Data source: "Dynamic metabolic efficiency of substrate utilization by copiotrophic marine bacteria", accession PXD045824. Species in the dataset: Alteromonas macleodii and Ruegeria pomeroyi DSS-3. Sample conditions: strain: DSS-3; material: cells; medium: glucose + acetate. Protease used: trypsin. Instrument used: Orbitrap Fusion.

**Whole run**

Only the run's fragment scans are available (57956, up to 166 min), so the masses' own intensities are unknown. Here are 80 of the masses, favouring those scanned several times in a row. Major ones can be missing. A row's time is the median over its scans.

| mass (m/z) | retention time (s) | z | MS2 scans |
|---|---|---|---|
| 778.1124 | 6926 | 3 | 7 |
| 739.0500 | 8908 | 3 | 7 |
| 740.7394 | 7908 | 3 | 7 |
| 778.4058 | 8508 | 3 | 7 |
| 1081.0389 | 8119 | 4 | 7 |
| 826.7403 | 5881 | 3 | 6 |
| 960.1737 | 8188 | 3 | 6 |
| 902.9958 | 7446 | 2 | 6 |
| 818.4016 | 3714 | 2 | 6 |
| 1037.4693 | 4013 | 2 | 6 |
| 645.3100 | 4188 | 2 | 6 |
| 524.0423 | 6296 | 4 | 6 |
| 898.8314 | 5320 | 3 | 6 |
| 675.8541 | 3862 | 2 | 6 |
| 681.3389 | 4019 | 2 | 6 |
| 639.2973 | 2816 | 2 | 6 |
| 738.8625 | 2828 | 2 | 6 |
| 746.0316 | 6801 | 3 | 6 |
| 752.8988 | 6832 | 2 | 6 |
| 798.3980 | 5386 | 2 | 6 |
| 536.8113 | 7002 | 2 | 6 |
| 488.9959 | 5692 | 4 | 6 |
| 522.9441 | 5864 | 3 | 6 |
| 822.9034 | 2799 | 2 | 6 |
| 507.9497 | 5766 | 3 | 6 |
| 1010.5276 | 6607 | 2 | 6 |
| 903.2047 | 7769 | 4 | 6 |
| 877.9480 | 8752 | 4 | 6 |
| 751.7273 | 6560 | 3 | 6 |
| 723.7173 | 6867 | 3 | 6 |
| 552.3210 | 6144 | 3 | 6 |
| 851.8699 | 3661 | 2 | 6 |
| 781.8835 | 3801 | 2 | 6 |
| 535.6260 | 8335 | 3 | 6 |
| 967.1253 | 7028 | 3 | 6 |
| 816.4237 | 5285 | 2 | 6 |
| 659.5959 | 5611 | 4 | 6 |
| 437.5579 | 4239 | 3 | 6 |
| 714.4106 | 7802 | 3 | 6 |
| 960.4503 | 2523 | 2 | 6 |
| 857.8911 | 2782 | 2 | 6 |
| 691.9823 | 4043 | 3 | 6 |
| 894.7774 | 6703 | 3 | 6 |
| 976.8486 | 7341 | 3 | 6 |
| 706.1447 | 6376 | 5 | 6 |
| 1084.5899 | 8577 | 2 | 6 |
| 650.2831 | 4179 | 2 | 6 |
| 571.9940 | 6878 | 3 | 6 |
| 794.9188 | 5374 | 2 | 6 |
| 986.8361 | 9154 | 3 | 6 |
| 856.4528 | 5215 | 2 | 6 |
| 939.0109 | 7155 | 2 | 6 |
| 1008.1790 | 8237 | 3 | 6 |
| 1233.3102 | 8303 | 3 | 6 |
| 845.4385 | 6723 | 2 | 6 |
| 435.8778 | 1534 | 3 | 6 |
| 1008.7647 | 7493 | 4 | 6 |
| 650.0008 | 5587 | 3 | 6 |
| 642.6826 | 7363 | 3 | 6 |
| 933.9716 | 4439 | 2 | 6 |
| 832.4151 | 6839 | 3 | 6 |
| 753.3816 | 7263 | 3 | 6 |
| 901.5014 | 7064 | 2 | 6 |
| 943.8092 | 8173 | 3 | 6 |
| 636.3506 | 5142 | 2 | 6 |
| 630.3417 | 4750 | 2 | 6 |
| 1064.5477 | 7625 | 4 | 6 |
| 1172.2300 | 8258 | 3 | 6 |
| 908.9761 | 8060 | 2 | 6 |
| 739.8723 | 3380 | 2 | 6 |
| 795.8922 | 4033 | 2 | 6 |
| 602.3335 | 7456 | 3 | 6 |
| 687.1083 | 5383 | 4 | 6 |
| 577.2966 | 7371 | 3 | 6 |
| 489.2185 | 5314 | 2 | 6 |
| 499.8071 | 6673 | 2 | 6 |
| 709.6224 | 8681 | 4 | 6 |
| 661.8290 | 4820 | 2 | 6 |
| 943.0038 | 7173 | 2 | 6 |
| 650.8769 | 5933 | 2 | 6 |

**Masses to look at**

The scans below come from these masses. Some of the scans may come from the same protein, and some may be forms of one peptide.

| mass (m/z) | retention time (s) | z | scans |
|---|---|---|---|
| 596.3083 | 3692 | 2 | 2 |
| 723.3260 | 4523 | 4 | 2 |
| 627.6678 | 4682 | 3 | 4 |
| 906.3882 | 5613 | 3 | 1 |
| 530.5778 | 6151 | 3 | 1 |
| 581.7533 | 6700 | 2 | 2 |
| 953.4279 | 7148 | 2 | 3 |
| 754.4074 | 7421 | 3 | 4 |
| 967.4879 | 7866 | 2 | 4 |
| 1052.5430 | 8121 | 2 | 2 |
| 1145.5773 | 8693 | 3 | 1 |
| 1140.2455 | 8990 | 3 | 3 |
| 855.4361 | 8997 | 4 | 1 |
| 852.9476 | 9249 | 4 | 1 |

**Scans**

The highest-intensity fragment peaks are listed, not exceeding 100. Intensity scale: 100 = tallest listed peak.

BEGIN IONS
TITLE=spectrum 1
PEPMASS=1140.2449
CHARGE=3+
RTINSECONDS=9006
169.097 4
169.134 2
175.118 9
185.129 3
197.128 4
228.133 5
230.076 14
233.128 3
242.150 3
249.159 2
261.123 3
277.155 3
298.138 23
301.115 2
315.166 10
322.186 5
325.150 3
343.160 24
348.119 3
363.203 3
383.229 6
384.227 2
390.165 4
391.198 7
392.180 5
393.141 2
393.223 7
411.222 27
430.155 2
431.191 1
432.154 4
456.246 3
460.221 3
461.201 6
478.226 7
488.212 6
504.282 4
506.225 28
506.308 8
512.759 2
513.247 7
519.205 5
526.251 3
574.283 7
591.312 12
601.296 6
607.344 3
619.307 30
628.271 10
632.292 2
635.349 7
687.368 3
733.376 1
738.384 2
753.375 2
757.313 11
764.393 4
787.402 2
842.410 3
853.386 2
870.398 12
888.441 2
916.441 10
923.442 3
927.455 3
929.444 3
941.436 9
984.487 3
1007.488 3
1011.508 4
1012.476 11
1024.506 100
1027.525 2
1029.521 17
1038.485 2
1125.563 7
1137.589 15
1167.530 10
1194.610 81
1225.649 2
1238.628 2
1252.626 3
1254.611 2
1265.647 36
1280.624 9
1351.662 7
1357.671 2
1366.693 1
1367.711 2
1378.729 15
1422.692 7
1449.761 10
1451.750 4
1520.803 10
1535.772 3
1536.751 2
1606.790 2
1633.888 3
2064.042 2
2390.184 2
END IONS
Rank 1: DGGLYLPAEIPVMGQDEIAALAGLPYEEIAFR (confidence 99%)
Protein: Threonine synthase (thrC, Q5LNY2)
Explained peaks:
| m/z | ion |
|---|---|
| 169.097 | int. PA |
| 169.134 | int. PV-CO |
| 175.118 | y1 |
| 185.129 | int. IA |
| 197.128 | int. PV |
| 228.133 | int. GGL |
| 230.076 | b3 |
| 233.128 | int. PY-CO |
| 242.150 | int. LAG |
| 249.159 | int. LY-CO |
| 261.123 | int. PY |
| 277.155 | int. LY |
| 298.138 | int. PAE |
| 301.115 | int. GQD |
| 315.166 | a4 |
| 322.186 | y2 |
| 325.150 | b4-H2O |
| 343.160 | b4 |
| 390.165 | int. PYE |
| 391.198 | int. GGLY |
| 393.223 | y3 |
| 411.222 | int. LPAE |
| 430.155 | int. GQDE |
| 432.154 | int. MGQD |
| 478.226 | a5 |
| 488.212 | b5-H2O |
| 506.225 | b5 |
| 506.308 | y4 |
| 512.759 | y8++ |
| 513.247 | int. PVMGQ |
| 519.205 | int. PYEE |
| 591.312 | a6 |
| 601.296 | b6-H2O |
| 607.344 | int. PAEIPV |
| 619.307 | b6 |
| 628.271 | int. PVMGQD |
| 632.292 | int. PYEEI |
| 635.349 | y5 |
| 764.393 | y6 |
| 787.402 | b8 |
| 888.441 | a9 |
| 916.441 | b9 |
| 927.455 | y7 |
| 1007.488 | y8-NH3 |
| 1011.508 | b10-H2O |
| 1024.506 | y8 |
| 1029.521 | b10 |
| 1137.589 | y9 |
| 1194.610 | y10 |
| 1225.649 | b12 |
| 1265.647 | y11 |
| 1378.729 | y12 |
| 1449.761 | y13 |
| 1520.803 | y14 |
| 1633.888 | y15 |
| 2390.184 | y22 |

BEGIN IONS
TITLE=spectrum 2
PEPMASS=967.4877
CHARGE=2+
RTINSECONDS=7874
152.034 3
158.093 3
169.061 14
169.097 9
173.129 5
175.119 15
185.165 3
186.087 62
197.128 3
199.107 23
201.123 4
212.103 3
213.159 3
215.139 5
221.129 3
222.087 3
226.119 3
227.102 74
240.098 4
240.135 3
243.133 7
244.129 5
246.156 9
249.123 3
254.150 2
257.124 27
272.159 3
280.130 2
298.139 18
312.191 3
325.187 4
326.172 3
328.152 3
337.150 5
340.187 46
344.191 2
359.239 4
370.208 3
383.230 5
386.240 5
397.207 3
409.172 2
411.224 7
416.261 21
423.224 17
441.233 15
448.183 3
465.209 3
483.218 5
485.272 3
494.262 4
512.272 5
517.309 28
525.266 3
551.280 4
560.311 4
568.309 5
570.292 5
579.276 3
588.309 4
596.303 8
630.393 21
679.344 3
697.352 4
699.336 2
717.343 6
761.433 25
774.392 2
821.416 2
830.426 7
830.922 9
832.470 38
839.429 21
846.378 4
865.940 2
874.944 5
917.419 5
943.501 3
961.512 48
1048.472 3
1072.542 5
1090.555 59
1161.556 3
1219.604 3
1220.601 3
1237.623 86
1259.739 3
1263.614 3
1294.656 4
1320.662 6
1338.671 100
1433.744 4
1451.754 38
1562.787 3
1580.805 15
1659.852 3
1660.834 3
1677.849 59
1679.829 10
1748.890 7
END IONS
Rank 1: GQAPELTFEEAMLTGLAR (confidence 99%)
Protein: Threonine synthase (thrC, Q5LNY2)
Explained peaks:
| m/z | ion |
|---|---|
| 158.093 | a2 |
| 169.061 | b2-NH3 |
| 169.097 | int. AP |
| 175.119 | y1 |
| 186.087 | b2 |
| 197.128 | int. LT-H2O |
| 199.107 | int. PE-CO |
| 215.139 | int. LT |
| 221.129 | int. TF-CO |
| 227.102 | int. PE |
| 240.098 | b3-NH3 |
| 243.133 | int. EL |
| 246.156 | y2 |
| 249.123 | int. TF |
| 254.150 | int. LTG-H2O |
| 257.124 | b3 |
| 272.159 | int. LTG |
| 280.130 | int. APE-H2O |
| 298.139 | int. APE |
| 337.150 | b4-NH3 |
| 340.187 | int. PEL |
| 359.239 | y3 |
| 411.224 | int. APEL |
| 416.261 | y4 |
| 441.233 | int. PELT |
| 465.209 | b5-H2O |
| 483.218 | b5 |
| 517.309 | y5 |
| 568.309 | a6 |
| 579.276 | b6-NH3 |
| 596.303 | b6 |
| 630.393 | y6 |
| 679.344 | b7-H2O |
| 697.352 | b7 |
| 717.343 | int. PELTFE |
| 761.433 | y7 |
| 830.426 | y15-H2O++ |
| 830.922 | y15-NH3++ |
| 832.470 | y8 |
| 839.429 | y15++ |
| 865.940 | y16-H2O++ |
| 874.944 | y16++ |
| 943.501 | y9-H2O |
| 961.512 | y9 |
| 1072.542 | y10-H2O |
| 1090.555 | y10 |
| 1219.604 | y11-H2O |
| 1220.601 | y11-NH3 |
| 1237.623 | y11 |
| 1320.662 | y12-H2O |
| 1338.671 | y12 |
| 1433.744 | y13-H2O |
| 1451.754 | y13 |
| 1562.787 | y14-H2O |
| 1580.805 | y14 |
| 1659.852 | y15-H2O |
| 1660.834 | y15-NH3 |
| 1677.849 | y15 |
| 1748.890 | y16 |

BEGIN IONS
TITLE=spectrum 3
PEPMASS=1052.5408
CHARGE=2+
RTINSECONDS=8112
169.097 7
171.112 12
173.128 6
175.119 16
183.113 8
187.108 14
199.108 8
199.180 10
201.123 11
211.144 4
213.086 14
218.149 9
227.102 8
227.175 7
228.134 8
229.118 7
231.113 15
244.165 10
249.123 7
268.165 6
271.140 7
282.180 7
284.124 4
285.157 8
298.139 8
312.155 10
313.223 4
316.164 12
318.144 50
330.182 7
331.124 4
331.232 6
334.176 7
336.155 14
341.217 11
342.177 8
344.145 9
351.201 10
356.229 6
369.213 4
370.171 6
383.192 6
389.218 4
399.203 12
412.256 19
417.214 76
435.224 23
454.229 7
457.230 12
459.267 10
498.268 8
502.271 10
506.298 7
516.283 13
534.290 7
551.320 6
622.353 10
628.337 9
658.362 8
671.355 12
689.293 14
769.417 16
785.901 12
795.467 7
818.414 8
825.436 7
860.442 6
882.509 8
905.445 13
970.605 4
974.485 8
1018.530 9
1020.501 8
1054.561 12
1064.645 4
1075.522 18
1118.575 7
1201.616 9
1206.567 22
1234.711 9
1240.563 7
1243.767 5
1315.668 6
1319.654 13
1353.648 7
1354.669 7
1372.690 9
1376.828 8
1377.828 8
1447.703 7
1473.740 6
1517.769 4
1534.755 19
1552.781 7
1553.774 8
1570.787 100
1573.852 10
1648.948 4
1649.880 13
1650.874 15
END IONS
Rank 1: VSFTVPTGNFGDIFAGYIAK (confidence 99%)
Protein: Threonine synthase (thrC, Q5LNY2)
Explained peaks:
| m/z | ion |
|---|---|
| 169.097 | b2-H2O |
| 187.108 | b2 |
| 201.123 | y2-NH3 |
| 218.149 | y2 |
| 313.223 | y3-H2O |
| 316.164 | b3-H2O |
| 318.144 | int. SFT-H2O |
| 331.232 | y3 |
| 334.176 | b3 |
| 336.155 | int. SFT |
| 370.171 | int. PTGN |
| 389.218 | int. IFAG |
| 417.214 | b4-H2O |
| 435.224 | b4 |
| 506.298 | a5 |
| 516.283 | b5-H2O |
| 534.290 | b5 |
| 551.320 | y5 |
| 622.353 | y6 |
| 769.417 | y7 |
| 785.901 | y15++ |
| 882.509 | y8 |
| 1054.561 | y10 |
| 1201.616 | y11 |
| 1315.668 | y12 |
| 1354.669 | y13-H2O |
| 1372.690 | y13 |
| 1473.740 | y14 |
| 1552.781 | y15-H2O |
| 1553.774 | b15 |
| 1570.787 | y15 |
Likely also present: ILDDISQLMTNAMGVAQGAR, 2+, precursor 1052.53. Ions: y1 175.119, b2 227.175, b4 457.230, y5 502.271, y7 658.362, y9 860.442, y10 974.485, y12 1206.567, y13 1319.654, y15 1534.755

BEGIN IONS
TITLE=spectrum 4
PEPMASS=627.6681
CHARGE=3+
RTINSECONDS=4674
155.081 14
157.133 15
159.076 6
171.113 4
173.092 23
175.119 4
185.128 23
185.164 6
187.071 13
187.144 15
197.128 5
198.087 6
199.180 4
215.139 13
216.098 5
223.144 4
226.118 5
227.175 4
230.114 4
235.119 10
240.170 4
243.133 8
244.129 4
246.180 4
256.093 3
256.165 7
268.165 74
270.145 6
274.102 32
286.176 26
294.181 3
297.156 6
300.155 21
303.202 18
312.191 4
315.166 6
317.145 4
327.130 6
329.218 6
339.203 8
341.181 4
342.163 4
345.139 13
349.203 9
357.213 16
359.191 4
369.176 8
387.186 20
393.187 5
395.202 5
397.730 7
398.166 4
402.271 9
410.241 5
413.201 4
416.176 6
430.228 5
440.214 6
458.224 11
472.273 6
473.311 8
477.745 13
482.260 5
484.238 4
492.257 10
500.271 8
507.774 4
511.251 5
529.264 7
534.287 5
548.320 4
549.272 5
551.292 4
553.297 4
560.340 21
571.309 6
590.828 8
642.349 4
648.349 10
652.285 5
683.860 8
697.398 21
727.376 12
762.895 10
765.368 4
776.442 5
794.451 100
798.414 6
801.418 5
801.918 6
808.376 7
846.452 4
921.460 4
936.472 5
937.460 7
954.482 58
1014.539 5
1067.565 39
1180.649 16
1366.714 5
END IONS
Rank 1: ATLAASGELLC[+57.0215]PHSAVGVK (confidence 99%)
Protein: Threonine synthase (thrC, Q5LNY2)
Explained peaks:
| m/z | ion |
|---|---|
| 155.081 | b2-H2O |
| 157.133 | int. LA-CO |
| 159.076 | int. AS |
| 171.113 | int. AV |
| 173.092 | b2 |
| 185.128 | int. LA |
| 187.071 | int. GE |
| 187.144 | int. TL-CO |
| 197.128 | int. TL-H2O |
| 198.087 | int. ASG-H2O |
| 199.180 | int. LL-CO |
| 215.139 | int. TL |
| 216.098 | int. ASG |
| 227.175 | int. LL |
| 230.114 | int. AAS |
| 235.119 | int. PH |
| 243.133 | int. EL |
| 246.180 | y2 |
| 256.093 | int. SGE-H2O |
| 256.165 | int. LAA |
| 268.165 | b3-H2O |
| 274.102 | int. SGE |
| 286.176 | b3 |
| 300.155 | int. GEL |
| 303.202 | y3 |
| 315.166 | int. SAVG |
| 329.218 | a4 |
| 339.203 | b4-H2O |
| 345.139 | int. ASGE |
| 349.203 | y7++ |
| 357.213 | b4 |
| 387.186 | int. SGEL |
| 393.187 | int. PHSA |
| 395.202 | int. HSAV |
| 397.730 | y8++ |
| 402.271 | y4 |
| 410.241 | b5-H2O |
| 473.311 | y5 |
| 477.745 | y9++ |
| 492.257 | int. PHSAV |
| 534.287 | y10++ |
| 560.340 | y6 |
| 590.828 | y11++ |
| 683.860 | y13++ |
| 697.398 | y7 |
| 727.376 | y14++ |
| 762.895 | y15++ |
| 776.442 | y8-H2O |
| 794.451 | y8 |
| 798.414 | y16++ |
| 936.472 | y9-H2O |
| 937.460 | y9-NH3 |
| 954.482 | y9 |
| 1067.565 | y10 |
| 1180.649 | y11 |
| 1366.714 | y13 |

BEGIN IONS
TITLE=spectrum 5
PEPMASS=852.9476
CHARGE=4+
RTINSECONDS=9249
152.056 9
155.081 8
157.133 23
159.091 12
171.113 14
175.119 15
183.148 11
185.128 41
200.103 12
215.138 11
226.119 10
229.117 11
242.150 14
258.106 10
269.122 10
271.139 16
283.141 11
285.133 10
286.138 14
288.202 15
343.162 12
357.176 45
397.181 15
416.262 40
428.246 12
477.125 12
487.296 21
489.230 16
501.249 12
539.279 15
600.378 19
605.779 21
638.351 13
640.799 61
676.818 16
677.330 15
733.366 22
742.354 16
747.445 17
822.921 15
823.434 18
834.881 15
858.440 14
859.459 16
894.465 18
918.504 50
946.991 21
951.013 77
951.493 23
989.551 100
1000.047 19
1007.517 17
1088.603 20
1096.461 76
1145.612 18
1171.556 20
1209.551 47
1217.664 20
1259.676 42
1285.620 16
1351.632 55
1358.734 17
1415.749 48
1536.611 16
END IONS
Rank 1: not identified

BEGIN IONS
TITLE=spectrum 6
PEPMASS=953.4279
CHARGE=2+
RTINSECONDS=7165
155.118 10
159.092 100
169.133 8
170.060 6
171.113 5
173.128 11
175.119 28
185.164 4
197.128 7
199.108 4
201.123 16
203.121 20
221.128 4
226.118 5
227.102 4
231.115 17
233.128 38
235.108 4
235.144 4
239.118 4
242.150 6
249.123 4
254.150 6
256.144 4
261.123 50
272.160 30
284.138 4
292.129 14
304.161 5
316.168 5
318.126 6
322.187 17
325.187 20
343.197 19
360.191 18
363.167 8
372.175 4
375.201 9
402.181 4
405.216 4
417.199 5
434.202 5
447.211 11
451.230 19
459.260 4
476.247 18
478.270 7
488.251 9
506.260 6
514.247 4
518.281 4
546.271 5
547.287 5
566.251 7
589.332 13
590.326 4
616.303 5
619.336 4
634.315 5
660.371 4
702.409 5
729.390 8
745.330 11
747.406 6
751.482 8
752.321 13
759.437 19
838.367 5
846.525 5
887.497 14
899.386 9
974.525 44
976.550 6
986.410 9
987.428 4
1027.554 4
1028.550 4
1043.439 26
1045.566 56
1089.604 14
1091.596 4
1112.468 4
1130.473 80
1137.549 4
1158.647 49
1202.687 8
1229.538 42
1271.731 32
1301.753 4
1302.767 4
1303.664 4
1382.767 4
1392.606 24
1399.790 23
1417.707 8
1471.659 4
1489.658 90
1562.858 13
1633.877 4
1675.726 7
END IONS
Rank 1: VMWPYVSGSFGEDEFR (confidence 99%)
Protein: Threonine synthase (thrC, Q5LNY2)
Explained peaks:
| m/z | ion |
|---|---|
| 159.092 | Imm-W |
| 175.119 | y1 |
| 203.121 | a2 |
| 231.115 | b2 |
| 233.128 | int. PY-CO |
| 235.108 | int. SF |
| 256.144 | int. WP-CO |
| 261.123 | int. PY |
| 284.138 | int. WP |
| 292.129 | int. GSF |
| 318.126 | int. MW |
| 322.187 | y2 |
| 360.191 | int. PYV |
| 417.199 | b3 |
| 434.202 | y3-NH3 |
| 451.230 | y3 |
| 514.247 | b4 |
| 546.271 | int. WPYV |
| 566.251 | y4 |
| 745.330 | y13++ |
| 752.321 | y6 |
| 838.367 | y14++ |
| 899.386 | y7 |
| 986.410 | y8 |
| 1043.439 | y9 |
| 1112.468 | y10-H2O |
| 1130.473 | y10 |
| 1229.538 | y11 |
| 1392.606 | y12 |
| 1471.659 | y13-H2O |
| 1489.658 | y13 |
| 1675.726 | y14 |
Likely also present: SLAAYQLLASQGLLTAER, 2+, precursor 953.03. Ions: b2 201.123, b3 272.160, y2 304.161, b4 343.197, y4 476.247, b5 506.260, y5 589.332, b6 634.315, y6 702.409, b7 747.406, y7 759.437, y8 887.497, y9 974.525, y10 1045.566, y11 1158.647, y12 1271.731, y13 1399.790, y14 1562.858, y15 1633.877

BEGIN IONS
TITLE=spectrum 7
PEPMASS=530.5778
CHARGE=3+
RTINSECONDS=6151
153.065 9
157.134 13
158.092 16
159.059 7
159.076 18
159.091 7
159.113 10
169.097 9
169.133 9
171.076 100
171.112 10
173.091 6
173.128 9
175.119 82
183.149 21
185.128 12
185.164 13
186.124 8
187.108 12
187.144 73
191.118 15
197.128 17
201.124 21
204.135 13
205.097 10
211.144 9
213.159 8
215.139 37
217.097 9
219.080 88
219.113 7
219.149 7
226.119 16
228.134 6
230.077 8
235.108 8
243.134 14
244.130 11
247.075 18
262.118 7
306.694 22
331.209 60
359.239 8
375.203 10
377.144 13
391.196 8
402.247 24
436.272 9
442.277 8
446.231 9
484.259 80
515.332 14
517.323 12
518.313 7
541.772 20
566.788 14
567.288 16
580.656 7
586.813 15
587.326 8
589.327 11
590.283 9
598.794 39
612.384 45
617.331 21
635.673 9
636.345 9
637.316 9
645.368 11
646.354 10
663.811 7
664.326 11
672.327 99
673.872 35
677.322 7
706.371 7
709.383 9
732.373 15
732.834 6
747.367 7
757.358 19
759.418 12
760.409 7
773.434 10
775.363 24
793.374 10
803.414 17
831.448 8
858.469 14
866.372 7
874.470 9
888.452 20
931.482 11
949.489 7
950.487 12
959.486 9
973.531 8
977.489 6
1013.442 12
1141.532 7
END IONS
Rank 1: DMFNDFAFRDGVR (confidence 99%)
Protein: Threonine synthase (thrC, Q5LNY2)
Explained peaks:
| m/z | ion |
|---|---|
| 158.092 | y1-NH3 |
| 175.119 | y1 |
| 219.080 | a2 |
| 247.075 | b2 |
| 331.209 | y3 |
| 375.203 | y6++ |
| 377.144 | int. FND |
| 446.231 | y4 |
| 484.259 | y8++ |
| 541.772 | y9++ |
| 590.283 | y10-NH3++ |
| 598.794 | y10++ |
| 663.811 | y11-NH3++ |
| 672.327 | y11++ |
| 732.373 | y6-NH3 |
| 803.414 | y7-NH3 |
| 950.487 | y8-NH3 |

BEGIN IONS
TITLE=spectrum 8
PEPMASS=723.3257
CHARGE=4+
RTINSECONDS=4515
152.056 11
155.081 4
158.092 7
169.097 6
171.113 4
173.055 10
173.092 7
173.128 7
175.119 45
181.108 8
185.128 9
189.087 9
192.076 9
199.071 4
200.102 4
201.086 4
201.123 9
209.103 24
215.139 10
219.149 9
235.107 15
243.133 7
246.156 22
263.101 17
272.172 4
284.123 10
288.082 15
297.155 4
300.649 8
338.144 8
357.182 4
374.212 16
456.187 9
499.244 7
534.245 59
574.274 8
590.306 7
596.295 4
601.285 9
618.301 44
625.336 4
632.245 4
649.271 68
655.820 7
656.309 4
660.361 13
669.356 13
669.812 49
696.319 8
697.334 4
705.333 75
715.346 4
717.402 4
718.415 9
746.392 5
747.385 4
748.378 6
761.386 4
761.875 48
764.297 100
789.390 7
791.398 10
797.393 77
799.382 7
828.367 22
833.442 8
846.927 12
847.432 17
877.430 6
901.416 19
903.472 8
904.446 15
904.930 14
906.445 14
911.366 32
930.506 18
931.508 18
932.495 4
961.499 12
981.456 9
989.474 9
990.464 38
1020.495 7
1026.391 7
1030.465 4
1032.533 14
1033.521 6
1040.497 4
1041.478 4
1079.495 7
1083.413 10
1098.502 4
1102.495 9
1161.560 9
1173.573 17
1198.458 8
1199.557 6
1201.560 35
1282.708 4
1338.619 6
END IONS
Rank 1: RQMTTPADSNVHALAVDGDFDDC[+57.0215]QAR (confidence 99%)
Protein: Threonine synthase (thrC, Q5LNY2)
Explained peaks:
| m/z | ion |
|---|---|
| 158.092 | y1-NH3 |
| 169.097 | int. PA |
| 171.113 | int. AV |
| 173.055 | int. DG |
| 175.119 | y1 |
| 181.108 | int. HA-CO |
| 185.128 | int. AL |
| 200.102 | int. QA |
| 209.103 | int. HA |
| 235.107 | int. DF-CO |
| 246.156 | y2 |
| 263.101 | int. DF |
| 284.123 | int. PAD |
| 288.082 | int. DGD |
| 300.649 | b5-H2O++ |
| 374.212 | y3 |
| 456.187 | y7++ |
| 499.244 | b4-H2O |
| 534.245 | y4 |
| 590.306 | a5 |
| 601.285 | b11++ |
| 618.301 | b5 |
| 632.245 | y5-NH3 |
| 649.271 | y5 |
| 669.812 | b12++ |
| 705.333 | b13++ |
| 761.875 | b14++ |
| 764.297 | y6 |
| 797.393 | b15++ |
| 846.927 | b16++ |
| 847.432 | b16++ 13C |
| 901.416 | b8 |
| 904.446 | b17++ |
| 911.366 | y7 |
| 981.456 | b19-H2O++ |
| 990.464 | b19++ |
| 1026.391 | y8 |
| 1083.413 | y9 |
| 1102.495 | b10 |
| 1173.573 | a11 |
| 1201.560 | b11 |
| 1338.619 | b12 |

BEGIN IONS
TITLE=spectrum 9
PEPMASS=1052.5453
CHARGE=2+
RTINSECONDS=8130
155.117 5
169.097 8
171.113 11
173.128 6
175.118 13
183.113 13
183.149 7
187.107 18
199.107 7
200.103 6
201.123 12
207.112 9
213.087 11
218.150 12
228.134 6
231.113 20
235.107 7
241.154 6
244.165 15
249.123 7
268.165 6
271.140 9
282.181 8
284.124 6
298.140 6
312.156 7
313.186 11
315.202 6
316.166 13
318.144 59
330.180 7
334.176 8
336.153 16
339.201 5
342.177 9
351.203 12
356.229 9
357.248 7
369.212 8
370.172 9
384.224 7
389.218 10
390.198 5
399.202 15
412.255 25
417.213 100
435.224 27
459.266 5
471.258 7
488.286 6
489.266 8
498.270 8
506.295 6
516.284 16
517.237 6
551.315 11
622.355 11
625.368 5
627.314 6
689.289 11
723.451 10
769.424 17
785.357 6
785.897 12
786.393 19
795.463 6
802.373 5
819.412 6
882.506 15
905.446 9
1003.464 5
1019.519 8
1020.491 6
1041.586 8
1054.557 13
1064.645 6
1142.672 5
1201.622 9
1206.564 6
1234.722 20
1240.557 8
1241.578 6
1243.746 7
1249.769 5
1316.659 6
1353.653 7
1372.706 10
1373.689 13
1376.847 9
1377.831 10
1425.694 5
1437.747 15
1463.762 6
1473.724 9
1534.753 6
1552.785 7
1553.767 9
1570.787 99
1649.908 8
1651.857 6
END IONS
The same precursor as scan 3 and at about the same time. Recurring here: that scan's y6, y7, y8, y10, y11, y14, y15 and y15++.
Rank 1: VSFTVPTGNFGDIFAGYIAK (confidence 99%)
Protein: Threonine synthase (thrC, Q5LNY2)
Explained peaks:
| m/z | ion |
|---|---|
| 169.097 | b2-H2O |
| 187.107 | b2 |
| 201.123 | y2-NH3 |
| 218.150 | y2 |
| 316.166 | b3-H2O |
| 318.144 | int. SFT-H2O |
| 334.176 | b3 |
| 336.153 | int. SFT |
| 370.172 | int. PTGN |
| 389.218 | int. IFAG |
| 417.213 | b4-H2O |
| 435.224 | b4 |
| 516.284 | b5-H2O |
| 517.237 | int. PTGNF |
| 551.315 | y5 |
| 622.355 | y6 |
| 769.424 | y7 |
| 785.897 | y15++ |
| 786.393 | y15++ 13C |
| 882.506 | y8 |
| 1054.557 | y10 |
| 1201.622 | y11 |
| 1473.724 | y14 |
| 1552.785 | y15-H2O |
| 1553.767 | b15 |
| 1570.787 | y15 |
| 1651.857 | y16-H2O |

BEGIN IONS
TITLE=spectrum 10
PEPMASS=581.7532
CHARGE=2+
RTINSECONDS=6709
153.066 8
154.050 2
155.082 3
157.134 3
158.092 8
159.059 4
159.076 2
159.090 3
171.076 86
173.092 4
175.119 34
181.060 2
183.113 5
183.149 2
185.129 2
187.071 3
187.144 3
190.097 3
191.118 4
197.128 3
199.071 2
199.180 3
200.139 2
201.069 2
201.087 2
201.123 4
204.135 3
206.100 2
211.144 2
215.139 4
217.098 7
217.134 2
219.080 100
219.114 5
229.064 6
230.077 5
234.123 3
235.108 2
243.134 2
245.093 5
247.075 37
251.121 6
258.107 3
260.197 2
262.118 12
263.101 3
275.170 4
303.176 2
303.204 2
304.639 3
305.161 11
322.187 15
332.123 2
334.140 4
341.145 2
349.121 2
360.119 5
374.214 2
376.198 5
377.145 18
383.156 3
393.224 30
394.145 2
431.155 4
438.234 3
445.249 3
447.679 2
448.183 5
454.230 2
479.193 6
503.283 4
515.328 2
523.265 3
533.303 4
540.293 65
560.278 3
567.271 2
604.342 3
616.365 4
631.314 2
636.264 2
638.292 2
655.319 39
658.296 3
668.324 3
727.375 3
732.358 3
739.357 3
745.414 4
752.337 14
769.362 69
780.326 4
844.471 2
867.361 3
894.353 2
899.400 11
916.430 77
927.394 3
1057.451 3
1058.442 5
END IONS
Rank 1: DMFNDFAFR (confidence 99%)
Protein: Threonine synthase (thrC, Q5LNY2)
Explained peaks:
| m/z | ion |
|---|---|
| 158.092 | y1-NH3 |
| 175.119 | y1 |
| 191.118 | int. FA-CO |
| 219.080 | a2 |
| 219.114 | int. FA |
| 229.064 | b2-H2O |
| 230.077 | int. ND |
| 234.123 | int. FN-CO |
| 235.108 | int. DF-CO |
| 247.075 | b2 |
| 262.118 | int. FN |
| 263.101 | int. DF |
| 305.161 | y2-NH3 |
| 322.187 | y2 |
| 334.140 | int. DFA |
| 376.198 | y3-NH3 |
| 377.145 | int. FND |
| 393.224 | y3 |
| 394.145 | b3 |
| 448.183 | int. NDFA |
| 523.265 | y4-NH3 |
| 540.293 | y4 |
| 638.292 | y5-NH3 |
| 655.319 | y5 |
| 752.337 | y6-NH3 |
| 769.362 | y6 |
| 899.400 | y7-NH3 |
| 916.430 | y7 |

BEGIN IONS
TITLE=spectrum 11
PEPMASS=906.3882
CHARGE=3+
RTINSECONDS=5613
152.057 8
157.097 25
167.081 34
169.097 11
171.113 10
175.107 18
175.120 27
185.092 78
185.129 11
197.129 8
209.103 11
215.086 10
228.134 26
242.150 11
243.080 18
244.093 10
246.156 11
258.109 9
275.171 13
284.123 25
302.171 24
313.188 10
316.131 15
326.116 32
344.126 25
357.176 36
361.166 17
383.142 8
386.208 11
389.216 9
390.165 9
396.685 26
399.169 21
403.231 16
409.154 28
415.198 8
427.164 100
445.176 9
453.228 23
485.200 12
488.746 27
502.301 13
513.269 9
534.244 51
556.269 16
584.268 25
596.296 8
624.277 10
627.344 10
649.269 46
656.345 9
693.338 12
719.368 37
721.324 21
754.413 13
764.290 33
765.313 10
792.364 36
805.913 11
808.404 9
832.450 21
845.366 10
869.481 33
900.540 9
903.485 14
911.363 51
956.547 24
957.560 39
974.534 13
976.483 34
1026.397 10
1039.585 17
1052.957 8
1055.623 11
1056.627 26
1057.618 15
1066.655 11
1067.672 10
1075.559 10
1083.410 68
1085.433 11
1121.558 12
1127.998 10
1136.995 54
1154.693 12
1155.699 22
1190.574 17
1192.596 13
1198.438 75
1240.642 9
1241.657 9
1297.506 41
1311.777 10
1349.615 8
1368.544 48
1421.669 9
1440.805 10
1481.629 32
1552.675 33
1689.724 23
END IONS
Relative to scan 8, this peptide measures about 173.13 Da lighter. Recurring here: that scan's y1, y2, y4, y5, y6, y7, y8 and y9. Shifted by that mass: that scan's b5 to 445.176 (b4 here).
Rank 1: [-17.0265]-QMTTPADSNVHALAVDGDFDDC[+57.0215]QAR (confidence 99%)
Protein: Threonine synthase (thrC, Q5LNY2)
Explained peaks:
| m/z | ion |
|---|---|
| 169.097 | int. PA |
| 171.113 | int. AV |
| 175.120 | y1 |
| 185.129 | int. AL |
| 209.103 | int. HA |
| 215.086 | a2 |
| 243.080 | b2 |
| 246.156 | y2 |
| 284.123 | int. PAD |
| 316.131 | a3 |
| 326.116 | b3-H2O |
| 344.126 | b3 |
| 427.164 | b4-H2O |
| 445.176 | b4 |
| 485.200 | int. PADSN |
| 534.244 | y4 |
| 584.268 | int. PADSNV |
| 649.269 | y5 |
| 764.290 | y6 |
| 845.366 | y15++ |
| 911.363 | y7 |
| 1026.397 | y8 |
| 1052.957 | y19++ |
| 1083.410 | y9 |
| 1127.998 | y21-H2O++ |
| 1136.995 | y21++ |
| 1198.438 | y10 |
| 1297.506 | y11 |
| 1349.615 | b13 |
| 1368.544 | y12 |
| 1481.629 | y13 |
| 1552.675 | y14 |
| 1689.724 | y15 |
Likely also present: AAVQEGVVVGGGVALVQAGK, 2+, precursor 905.01. Ions: b3 242.150, y3 275.171, y4 403.231, y5 502.301, b6 556.269, b8 754.413, y11 956.547, y12 1055.623, y13 1154.693

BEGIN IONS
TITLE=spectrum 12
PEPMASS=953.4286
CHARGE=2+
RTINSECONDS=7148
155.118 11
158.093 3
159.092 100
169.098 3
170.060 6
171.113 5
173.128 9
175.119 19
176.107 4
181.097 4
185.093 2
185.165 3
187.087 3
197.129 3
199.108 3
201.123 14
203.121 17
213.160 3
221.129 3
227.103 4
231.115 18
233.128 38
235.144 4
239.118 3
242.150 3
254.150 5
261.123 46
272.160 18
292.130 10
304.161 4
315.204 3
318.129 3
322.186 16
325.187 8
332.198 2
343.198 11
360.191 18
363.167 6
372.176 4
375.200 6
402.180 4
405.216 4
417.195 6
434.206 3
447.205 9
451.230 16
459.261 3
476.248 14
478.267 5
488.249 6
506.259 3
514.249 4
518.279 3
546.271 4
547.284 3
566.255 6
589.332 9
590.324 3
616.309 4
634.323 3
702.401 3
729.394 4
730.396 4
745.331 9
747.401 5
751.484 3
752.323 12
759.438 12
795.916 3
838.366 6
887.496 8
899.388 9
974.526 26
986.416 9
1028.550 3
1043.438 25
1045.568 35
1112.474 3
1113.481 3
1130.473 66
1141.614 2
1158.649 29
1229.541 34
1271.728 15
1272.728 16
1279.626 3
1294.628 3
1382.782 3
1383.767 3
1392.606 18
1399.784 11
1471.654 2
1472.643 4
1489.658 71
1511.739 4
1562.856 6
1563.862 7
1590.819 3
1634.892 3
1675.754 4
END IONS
Same precursor as scan 6 and at about the same time. Shared peaks include that scan's y9, y10, y11, y12, y13, y13++, y14 and y14++.
Rank 1: VMWPYVSGSFGEDEFR (confidence 99%)
Protein: Threonine synthase (thrC, Q5LNY2)
Explained peaks:
| m/z | ion |
|---|---|
| 158.093 | y1-NH3 |
| 159.092 | Imm-W |
| 175.119 | y1 |
| 203.121 | a2 |
| 231.115 | b2 |
| 233.128 | int. PY-CO |
| 261.123 | int. PY |
| 292.130 | int. GSF |
| 318.129 | int. MW |
| 322.186 | y2 |
| 360.191 | int. PYV |
| 417.195 | b3 |
| 434.206 | y3-NH3 |
| 447.205 | int. WPY |
| 451.230 | y3 |
| 514.249 | b4 |
| 546.271 | int. WPYV |
| 566.255 | y4 |
| 745.331 | y13++ |
| 752.323 | y6 |
| 838.366 | y14++ |
| 899.388 | y7 |
| 986.416 | y8 |
| 1043.438 | y9 |
| 1112.474 | y10-H2O |
| 1113.481 | y10-H2O 13C |
| 1130.473 | y10 |
| 1229.541 | y11 |
| 1392.606 | y12 |
| 1471.654 | y13-H2O |
| 1472.643 | y13-NH3 |
| 1489.658 | y13 |
| 1675.754 | y14 |
Likely also present: SLAAYQLLASQGLLTAER, 2+, precursor 953.03. Ions: b2 201.123, b3 272.160, y2 304.161, b4 343.198, y3 375.200, y4 476.248, b5 506.259, y5 589.332, b6 634.323, b7 747.401, y7 759.438, y8 887.496, y9 974.526, y10 1045.568, y11 1158.649, y12 1271.728, y13 1399.784, y14 1562.856

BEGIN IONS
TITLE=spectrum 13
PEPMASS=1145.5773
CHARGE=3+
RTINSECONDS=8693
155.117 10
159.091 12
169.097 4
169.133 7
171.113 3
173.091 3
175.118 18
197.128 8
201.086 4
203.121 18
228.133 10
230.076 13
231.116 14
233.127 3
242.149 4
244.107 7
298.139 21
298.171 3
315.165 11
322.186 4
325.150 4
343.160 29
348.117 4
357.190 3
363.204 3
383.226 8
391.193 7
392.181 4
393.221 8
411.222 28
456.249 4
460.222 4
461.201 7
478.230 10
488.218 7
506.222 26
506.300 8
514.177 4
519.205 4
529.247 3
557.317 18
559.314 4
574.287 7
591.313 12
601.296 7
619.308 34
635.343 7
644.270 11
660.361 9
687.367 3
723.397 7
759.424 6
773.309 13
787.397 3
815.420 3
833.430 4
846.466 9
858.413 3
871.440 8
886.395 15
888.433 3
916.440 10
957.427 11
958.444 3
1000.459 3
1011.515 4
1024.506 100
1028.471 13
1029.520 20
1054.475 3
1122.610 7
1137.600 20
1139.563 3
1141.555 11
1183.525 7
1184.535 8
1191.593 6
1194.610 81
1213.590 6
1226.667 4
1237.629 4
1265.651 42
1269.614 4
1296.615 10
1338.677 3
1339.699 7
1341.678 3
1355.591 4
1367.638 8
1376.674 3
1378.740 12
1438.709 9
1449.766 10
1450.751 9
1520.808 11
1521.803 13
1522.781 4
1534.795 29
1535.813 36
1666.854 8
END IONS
Relative to scan 1, the neutral mass is about 16.00 Da heavier. Recurring here: that scan's y5, y8, y9, y10, y11, y12, y13 and y14.
Rank 1: DGGLYLPAEIPVM[+15.9949]GQDEIAALAGLPYEEIAFR (confidence 99%)
Protein: Threonine synthase (thrC, Q5LNY2)
Explained peaks:
| m/z | ion |
|---|---|
| 169.097 | int. PA |
| 169.133 | int. PV-CO |
| 171.113 | int. GL |
| 175.118 | y1 |
| 197.128 | int. PV |
| 201.086 | int. AE |
| 228.133 | int. GGL |
| 230.076 | b3 |
| 242.149 | int. LAG |
| 298.139 | int. PAE |
| 315.165 | a4 |
| 322.186 | y2 |
| 325.150 | b4-H2O |
| 343.160 | b4 |
| 391.193 | int. GGLY |
| 393.221 | y3 |
| 411.222 | int. LPAE |
| 478.230 | a5 |
| 488.218 | b5-H2O |
| 506.222 | b5 |
| 519.205 | int. PYEE |
| 591.313 | a6 |
| 601.296 | b6-H2O |
| 619.308 | b6 |
| 635.343 | y5 |
| 644.270 | int. PVM[+15.9949]GQD |
| 787.397 | b8 |
| 916.440 | b9 |
| 1011.515 | b10-H2O |
| 1024.506 | y8 |
| 1029.520 | b10 |
| 1137.600 | y9 |
| 1139.563 | precursor-H2O+++ |
| 1194.610 | y10 |
| 1265.651 | y11 |
| 1378.740 | y12 |
| 1449.766 | y13 |
| 1520.808 | y14 |
| 1521.803 | y14 13C |
Likely also present: ATSTFGNENGLVYGLGLAMPVTDYLSVSGEVLR, 3+, precursor 1144.24. Ions: b2 173.091, y6 660.361, y8 846.466, y10 1122.610, y12 1338.677, y14 1534.795

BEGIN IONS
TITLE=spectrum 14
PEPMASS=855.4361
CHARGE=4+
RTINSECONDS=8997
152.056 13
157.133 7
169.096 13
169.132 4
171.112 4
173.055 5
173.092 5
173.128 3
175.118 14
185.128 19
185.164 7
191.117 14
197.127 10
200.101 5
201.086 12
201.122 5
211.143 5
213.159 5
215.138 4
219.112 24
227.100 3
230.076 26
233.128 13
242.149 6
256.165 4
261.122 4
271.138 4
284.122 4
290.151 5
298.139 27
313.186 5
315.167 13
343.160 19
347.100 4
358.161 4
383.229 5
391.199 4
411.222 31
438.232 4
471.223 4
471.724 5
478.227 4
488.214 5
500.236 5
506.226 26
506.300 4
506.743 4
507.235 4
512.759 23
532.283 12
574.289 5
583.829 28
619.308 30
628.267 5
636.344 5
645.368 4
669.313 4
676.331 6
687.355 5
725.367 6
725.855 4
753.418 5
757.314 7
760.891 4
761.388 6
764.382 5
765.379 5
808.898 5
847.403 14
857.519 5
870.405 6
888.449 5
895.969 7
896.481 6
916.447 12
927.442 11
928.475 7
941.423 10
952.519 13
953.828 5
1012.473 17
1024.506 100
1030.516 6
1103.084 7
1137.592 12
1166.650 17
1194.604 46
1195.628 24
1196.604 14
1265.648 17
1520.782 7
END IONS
The same neutral mass as scan 1, at another charge and at about the same time. The peaks in common include scan 1's y6, y7, y8, y8++, y9, y10, y11 and y14.
Rank 1: DGGLYLPAEIPVMGQDEIAALAGLPYEEIAFR (confidence 99%)
Protein: Threonine synthase (thrC, Q5LNY2)
Explained peaks:
| m/z | ion |
|---|---|
| 157.133 | int. IA-CO |
| 169.096 | int. PA |
| 169.132 | int. PV-CO |
| 171.112 | int. GL |
| 173.055 | b2 |
| 173.092 | int. AE-CO |
| 175.118 | y1 |
| 185.128 | int. IA |
| 191.117 | int. AF-CO |
| 197.127 | int. PV |
| 201.086 | int. AE |
| 211.143 | int. LP |
| 219.112 | int. AF |
| 230.076 | b3 |
| 233.128 | int. PY-CO |
| 242.149 | int. LAG |
| 256.165 | int. IAA |
| 261.122 | int. PY |
| 298.139 | int. PAE |
| 313.186 | int. ALAG |
| 315.167 | a4 |
| 343.160 | b4 |
| 358.161 | int. DEI |
| 391.199 | int. GGLY |
| 411.222 | int. LPAE |
| 478.227 | a5 |
| 488.214 | b5-H2O |
| 506.226 | b5 |
| 506.300 | y4 |
| 512.759 | y8++ |
| 619.308 | b6 |
| 764.382 | y6 |
| 888.449 | a9 |
| 916.447 | b9 |
| 927.442 | y7 |
| 1024.506 | y8 |
| 1137.592 | y9 |
| 1194.604 | y10 |
| 1195.628 | y22++ |
| 1265.648 | y11 |
| 1520.782 | y14 |

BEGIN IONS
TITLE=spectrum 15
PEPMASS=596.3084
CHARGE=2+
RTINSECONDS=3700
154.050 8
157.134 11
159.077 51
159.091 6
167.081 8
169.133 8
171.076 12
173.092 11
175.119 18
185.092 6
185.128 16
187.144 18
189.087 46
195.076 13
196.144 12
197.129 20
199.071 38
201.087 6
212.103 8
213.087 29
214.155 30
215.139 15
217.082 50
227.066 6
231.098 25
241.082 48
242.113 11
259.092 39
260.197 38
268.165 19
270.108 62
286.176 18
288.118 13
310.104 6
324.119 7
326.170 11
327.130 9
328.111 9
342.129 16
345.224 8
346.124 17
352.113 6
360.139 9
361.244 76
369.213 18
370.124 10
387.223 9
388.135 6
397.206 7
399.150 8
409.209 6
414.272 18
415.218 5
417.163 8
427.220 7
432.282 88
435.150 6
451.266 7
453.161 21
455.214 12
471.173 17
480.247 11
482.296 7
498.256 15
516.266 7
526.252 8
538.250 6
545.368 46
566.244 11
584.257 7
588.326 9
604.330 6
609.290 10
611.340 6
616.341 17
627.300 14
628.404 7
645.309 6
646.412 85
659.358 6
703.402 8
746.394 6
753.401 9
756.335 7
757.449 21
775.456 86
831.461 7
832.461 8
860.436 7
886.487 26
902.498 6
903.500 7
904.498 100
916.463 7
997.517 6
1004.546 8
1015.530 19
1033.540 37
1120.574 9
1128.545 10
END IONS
Rank 1: ASEEETLATIK (confidence 99%)
Protein: Threonine synthase (thrC, Q5LNY2)
Explained peaks:
| m/z | ion |
|---|---|
| 157.134 | int. LA-CO |
| 159.077 | b2 |
| 173.092 | int. AT |
| 185.128 | int. LA |
| 187.144 | int. TL-CO |
| 189.087 | int. SE-CO |
| 197.129 | int. TL-H2O |
| 199.071 | int. SE-H2O |
| 213.087 | int. ET-H2O |
| 215.139 | int. TL |
| 217.082 | int. SE |
| 231.098 | int. ET |
| 241.082 | int. EE-H2O |
| 259.092 | int. EE |
| 260.197 | y2 |
| 268.165 | int. TLA-H2O |
| 270.108 | b3-H2O |
| 286.176 | int. TLA |
| 288.118 | b3 |
| 328.111 | int. SEE-H2O |
| 342.129 | int. EET-H2O |
| 346.124 | int. SEE |
| 360.139 | int. EET |
| 361.244 | y3 |
| 370.124 | int. EEE-H2O |
| 387.223 | int. TLAT |
| 388.135 | int. EEE |
| 399.150 | b4-H2O |
| 414.272 | y4-H2O |
| 415.218 | int. ETLA |
| 417.163 | b4 |
| 432.282 | y4 |
| 545.368 | y5 |
| 628.404 | y6-H2O |
| 646.412 | y6 |
| 757.449 | y7-H2O |
| 775.456 | y7 |
| 886.487 | y8-H2O |
| 904.498 | y8 |
| 1015.530 | y9-H2O |
| 1033.540 | y9 |
| 1120.574 | y10 |
Likely also present: QIPNDSPDYHAAELGR, 3+, precursor 594.95. Ions: y1 175.119, y3 345.224, y6 616.341, y7 753.401, y8 916.463, y10 1128.545

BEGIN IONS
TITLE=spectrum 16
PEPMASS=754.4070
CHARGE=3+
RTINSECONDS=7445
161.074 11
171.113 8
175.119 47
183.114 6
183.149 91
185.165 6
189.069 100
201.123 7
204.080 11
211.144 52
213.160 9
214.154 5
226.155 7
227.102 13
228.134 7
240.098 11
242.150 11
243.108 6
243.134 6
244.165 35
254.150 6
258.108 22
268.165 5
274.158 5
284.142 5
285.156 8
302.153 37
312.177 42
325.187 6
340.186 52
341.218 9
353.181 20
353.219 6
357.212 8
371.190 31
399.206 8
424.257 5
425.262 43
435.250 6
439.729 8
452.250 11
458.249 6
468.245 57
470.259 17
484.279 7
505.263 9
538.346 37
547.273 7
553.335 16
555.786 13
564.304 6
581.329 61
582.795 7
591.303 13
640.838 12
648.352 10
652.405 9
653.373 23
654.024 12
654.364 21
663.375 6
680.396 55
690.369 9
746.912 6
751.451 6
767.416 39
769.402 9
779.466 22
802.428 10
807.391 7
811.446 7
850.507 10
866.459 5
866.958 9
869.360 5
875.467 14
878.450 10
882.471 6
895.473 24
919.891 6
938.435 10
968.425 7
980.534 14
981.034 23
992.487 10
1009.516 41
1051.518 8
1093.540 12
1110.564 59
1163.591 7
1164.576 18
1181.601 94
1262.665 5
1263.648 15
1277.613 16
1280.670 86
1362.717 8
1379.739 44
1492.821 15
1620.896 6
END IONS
Rank 1: MGLPIEQLVVATNQNDILHR (confidence 99%)
Protein: Threonine synthase (thrC, Q5LNY2)
Explained peaks:
| m/z | ion |
|---|---|
| 161.074 | a2 |
| 171.113 | int. GL |
| 175.119 | y1 |
| 183.149 | int. LP-CO |
| 185.165 | int. LV-CO |
| 189.069 | b2 |
| 211.144 | int. LP |
| 213.160 | int. LV |
| 214.154 | int. QL-CO |
| 240.098 | int. EQ-H2O |
| 242.150 | int. QL |
| 243.108 | int. NQ |
| 243.134 | int. IE |
| 258.108 | int. EQ |
| 268.165 | int. GLP |
| 274.158 | a3 |
| 284.142 | b3-H2O |
| 302.153 | b3 |
| 312.177 | y2 |
| 340.186 | int. PIE |
| 341.218 | int. QLV |
| 353.181 | int. IEQ-H2O |
| 371.190 | int. IEQ |
| 399.206 | b4 |
| 425.262 | y3 |
| 439.729 | y7-NH3++ |
| 468.245 | int. PIEQ |
| 470.259 | int. EQLV |
| 484.279 | int. IEQL |
| 505.263 | y8++ |
| 538.346 | y4 |
| 547.273 | y9-NH3++ |
| 555.786 | y9++ |
| 581.329 | int. PIEQL |
| 582.795 | y10-NH3++ |
| 591.303 | y10++ |
| 640.838 | y11++ |
| 653.373 | y5 |
| 654.024 | y17+++ |
| 654.364 | y17+++ 13C |
| 680.396 | int. PIEQLV |
| 690.369 | y12++ |
| 746.912 | y13++ |
| 767.416 | y6 |
| 802.428 | y14-NH3++ |
| 866.459 | y15-H2O++ |
| 866.958 | y15-NH3++ |
| 875.467 | y15++ |
| 878.450 | y7-NH3 |
| 882.471 | b8 |
| 895.473 | y7 |
| 980.534 | y17++ |
| 981.034 | y17++ 13C |
| 992.487 | y8-NH3 |
| 1009.516 | y8 |
| 1093.540 | y9-NH3 |
| 1110.564 | y9 |
| 1163.591 | y10-H2O |
| 1164.576 | y10-NH3 |
| 1181.601 | y10 |
| 1262.665 | y11-H2O |
| 1263.648 | y11-NH3 |
| 1280.670 | y11 |
| 1362.717 | y12-NH3 |
| 1379.739 | y12 |
| 1492.821 | y13 |

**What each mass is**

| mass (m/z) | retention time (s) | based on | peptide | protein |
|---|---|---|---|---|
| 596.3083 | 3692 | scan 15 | ASEEETLATIK | thrC |
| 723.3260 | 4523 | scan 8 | RQMTTPADSNVHALAVDGDFDDC[+57.0215]QAR | thrC |
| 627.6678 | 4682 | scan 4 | ATLAASGELLC[+57.0215]PHSAVGVK | thrC |
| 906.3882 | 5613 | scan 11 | [-17.0265]-QMTTPADSNVHALAVDGDFDDC[+57.0215]QAR | thrC |
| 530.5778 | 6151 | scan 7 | DMFNDFAFRDGVR | thrC |
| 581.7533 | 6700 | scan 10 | DMFNDFAFR | thrC |
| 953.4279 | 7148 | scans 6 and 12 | VMWPYVSGSFGEDEFR | thrC |
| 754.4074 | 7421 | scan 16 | MGLPIEQLVVATNQNDILHR | thrC |
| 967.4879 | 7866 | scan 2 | GQAPELTFEEAMLTGLAR | thrC |
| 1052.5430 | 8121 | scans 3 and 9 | VSFTVPTGNFGDIFAGYIAK | thrC |
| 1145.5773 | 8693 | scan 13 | DGGLYLPAEIPVM[+15.9949]GQDEIAALAGLPYEEIAFR | thrC |
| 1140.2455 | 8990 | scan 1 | DGGLYLPAEIPVMGQDEIAALAGLPYEEIAFR | thrC |
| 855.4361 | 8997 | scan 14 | DGGLYLPAEIPVMGQDEIAALAGLPYEEIAFR | thrC |
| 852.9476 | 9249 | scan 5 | unassigned | - |

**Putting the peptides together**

- Scans 1, 2, 3, 4, 6, 7, 8, 9, 10, 11, 12, 13, 14, 15 and 16: 11 peptides of Threonine synthase (thrC, Q5LNY2). These scans cover residues 8-73, 175-200, 203-215, 248-267, 269-288 and 362-391 of its 463 residues.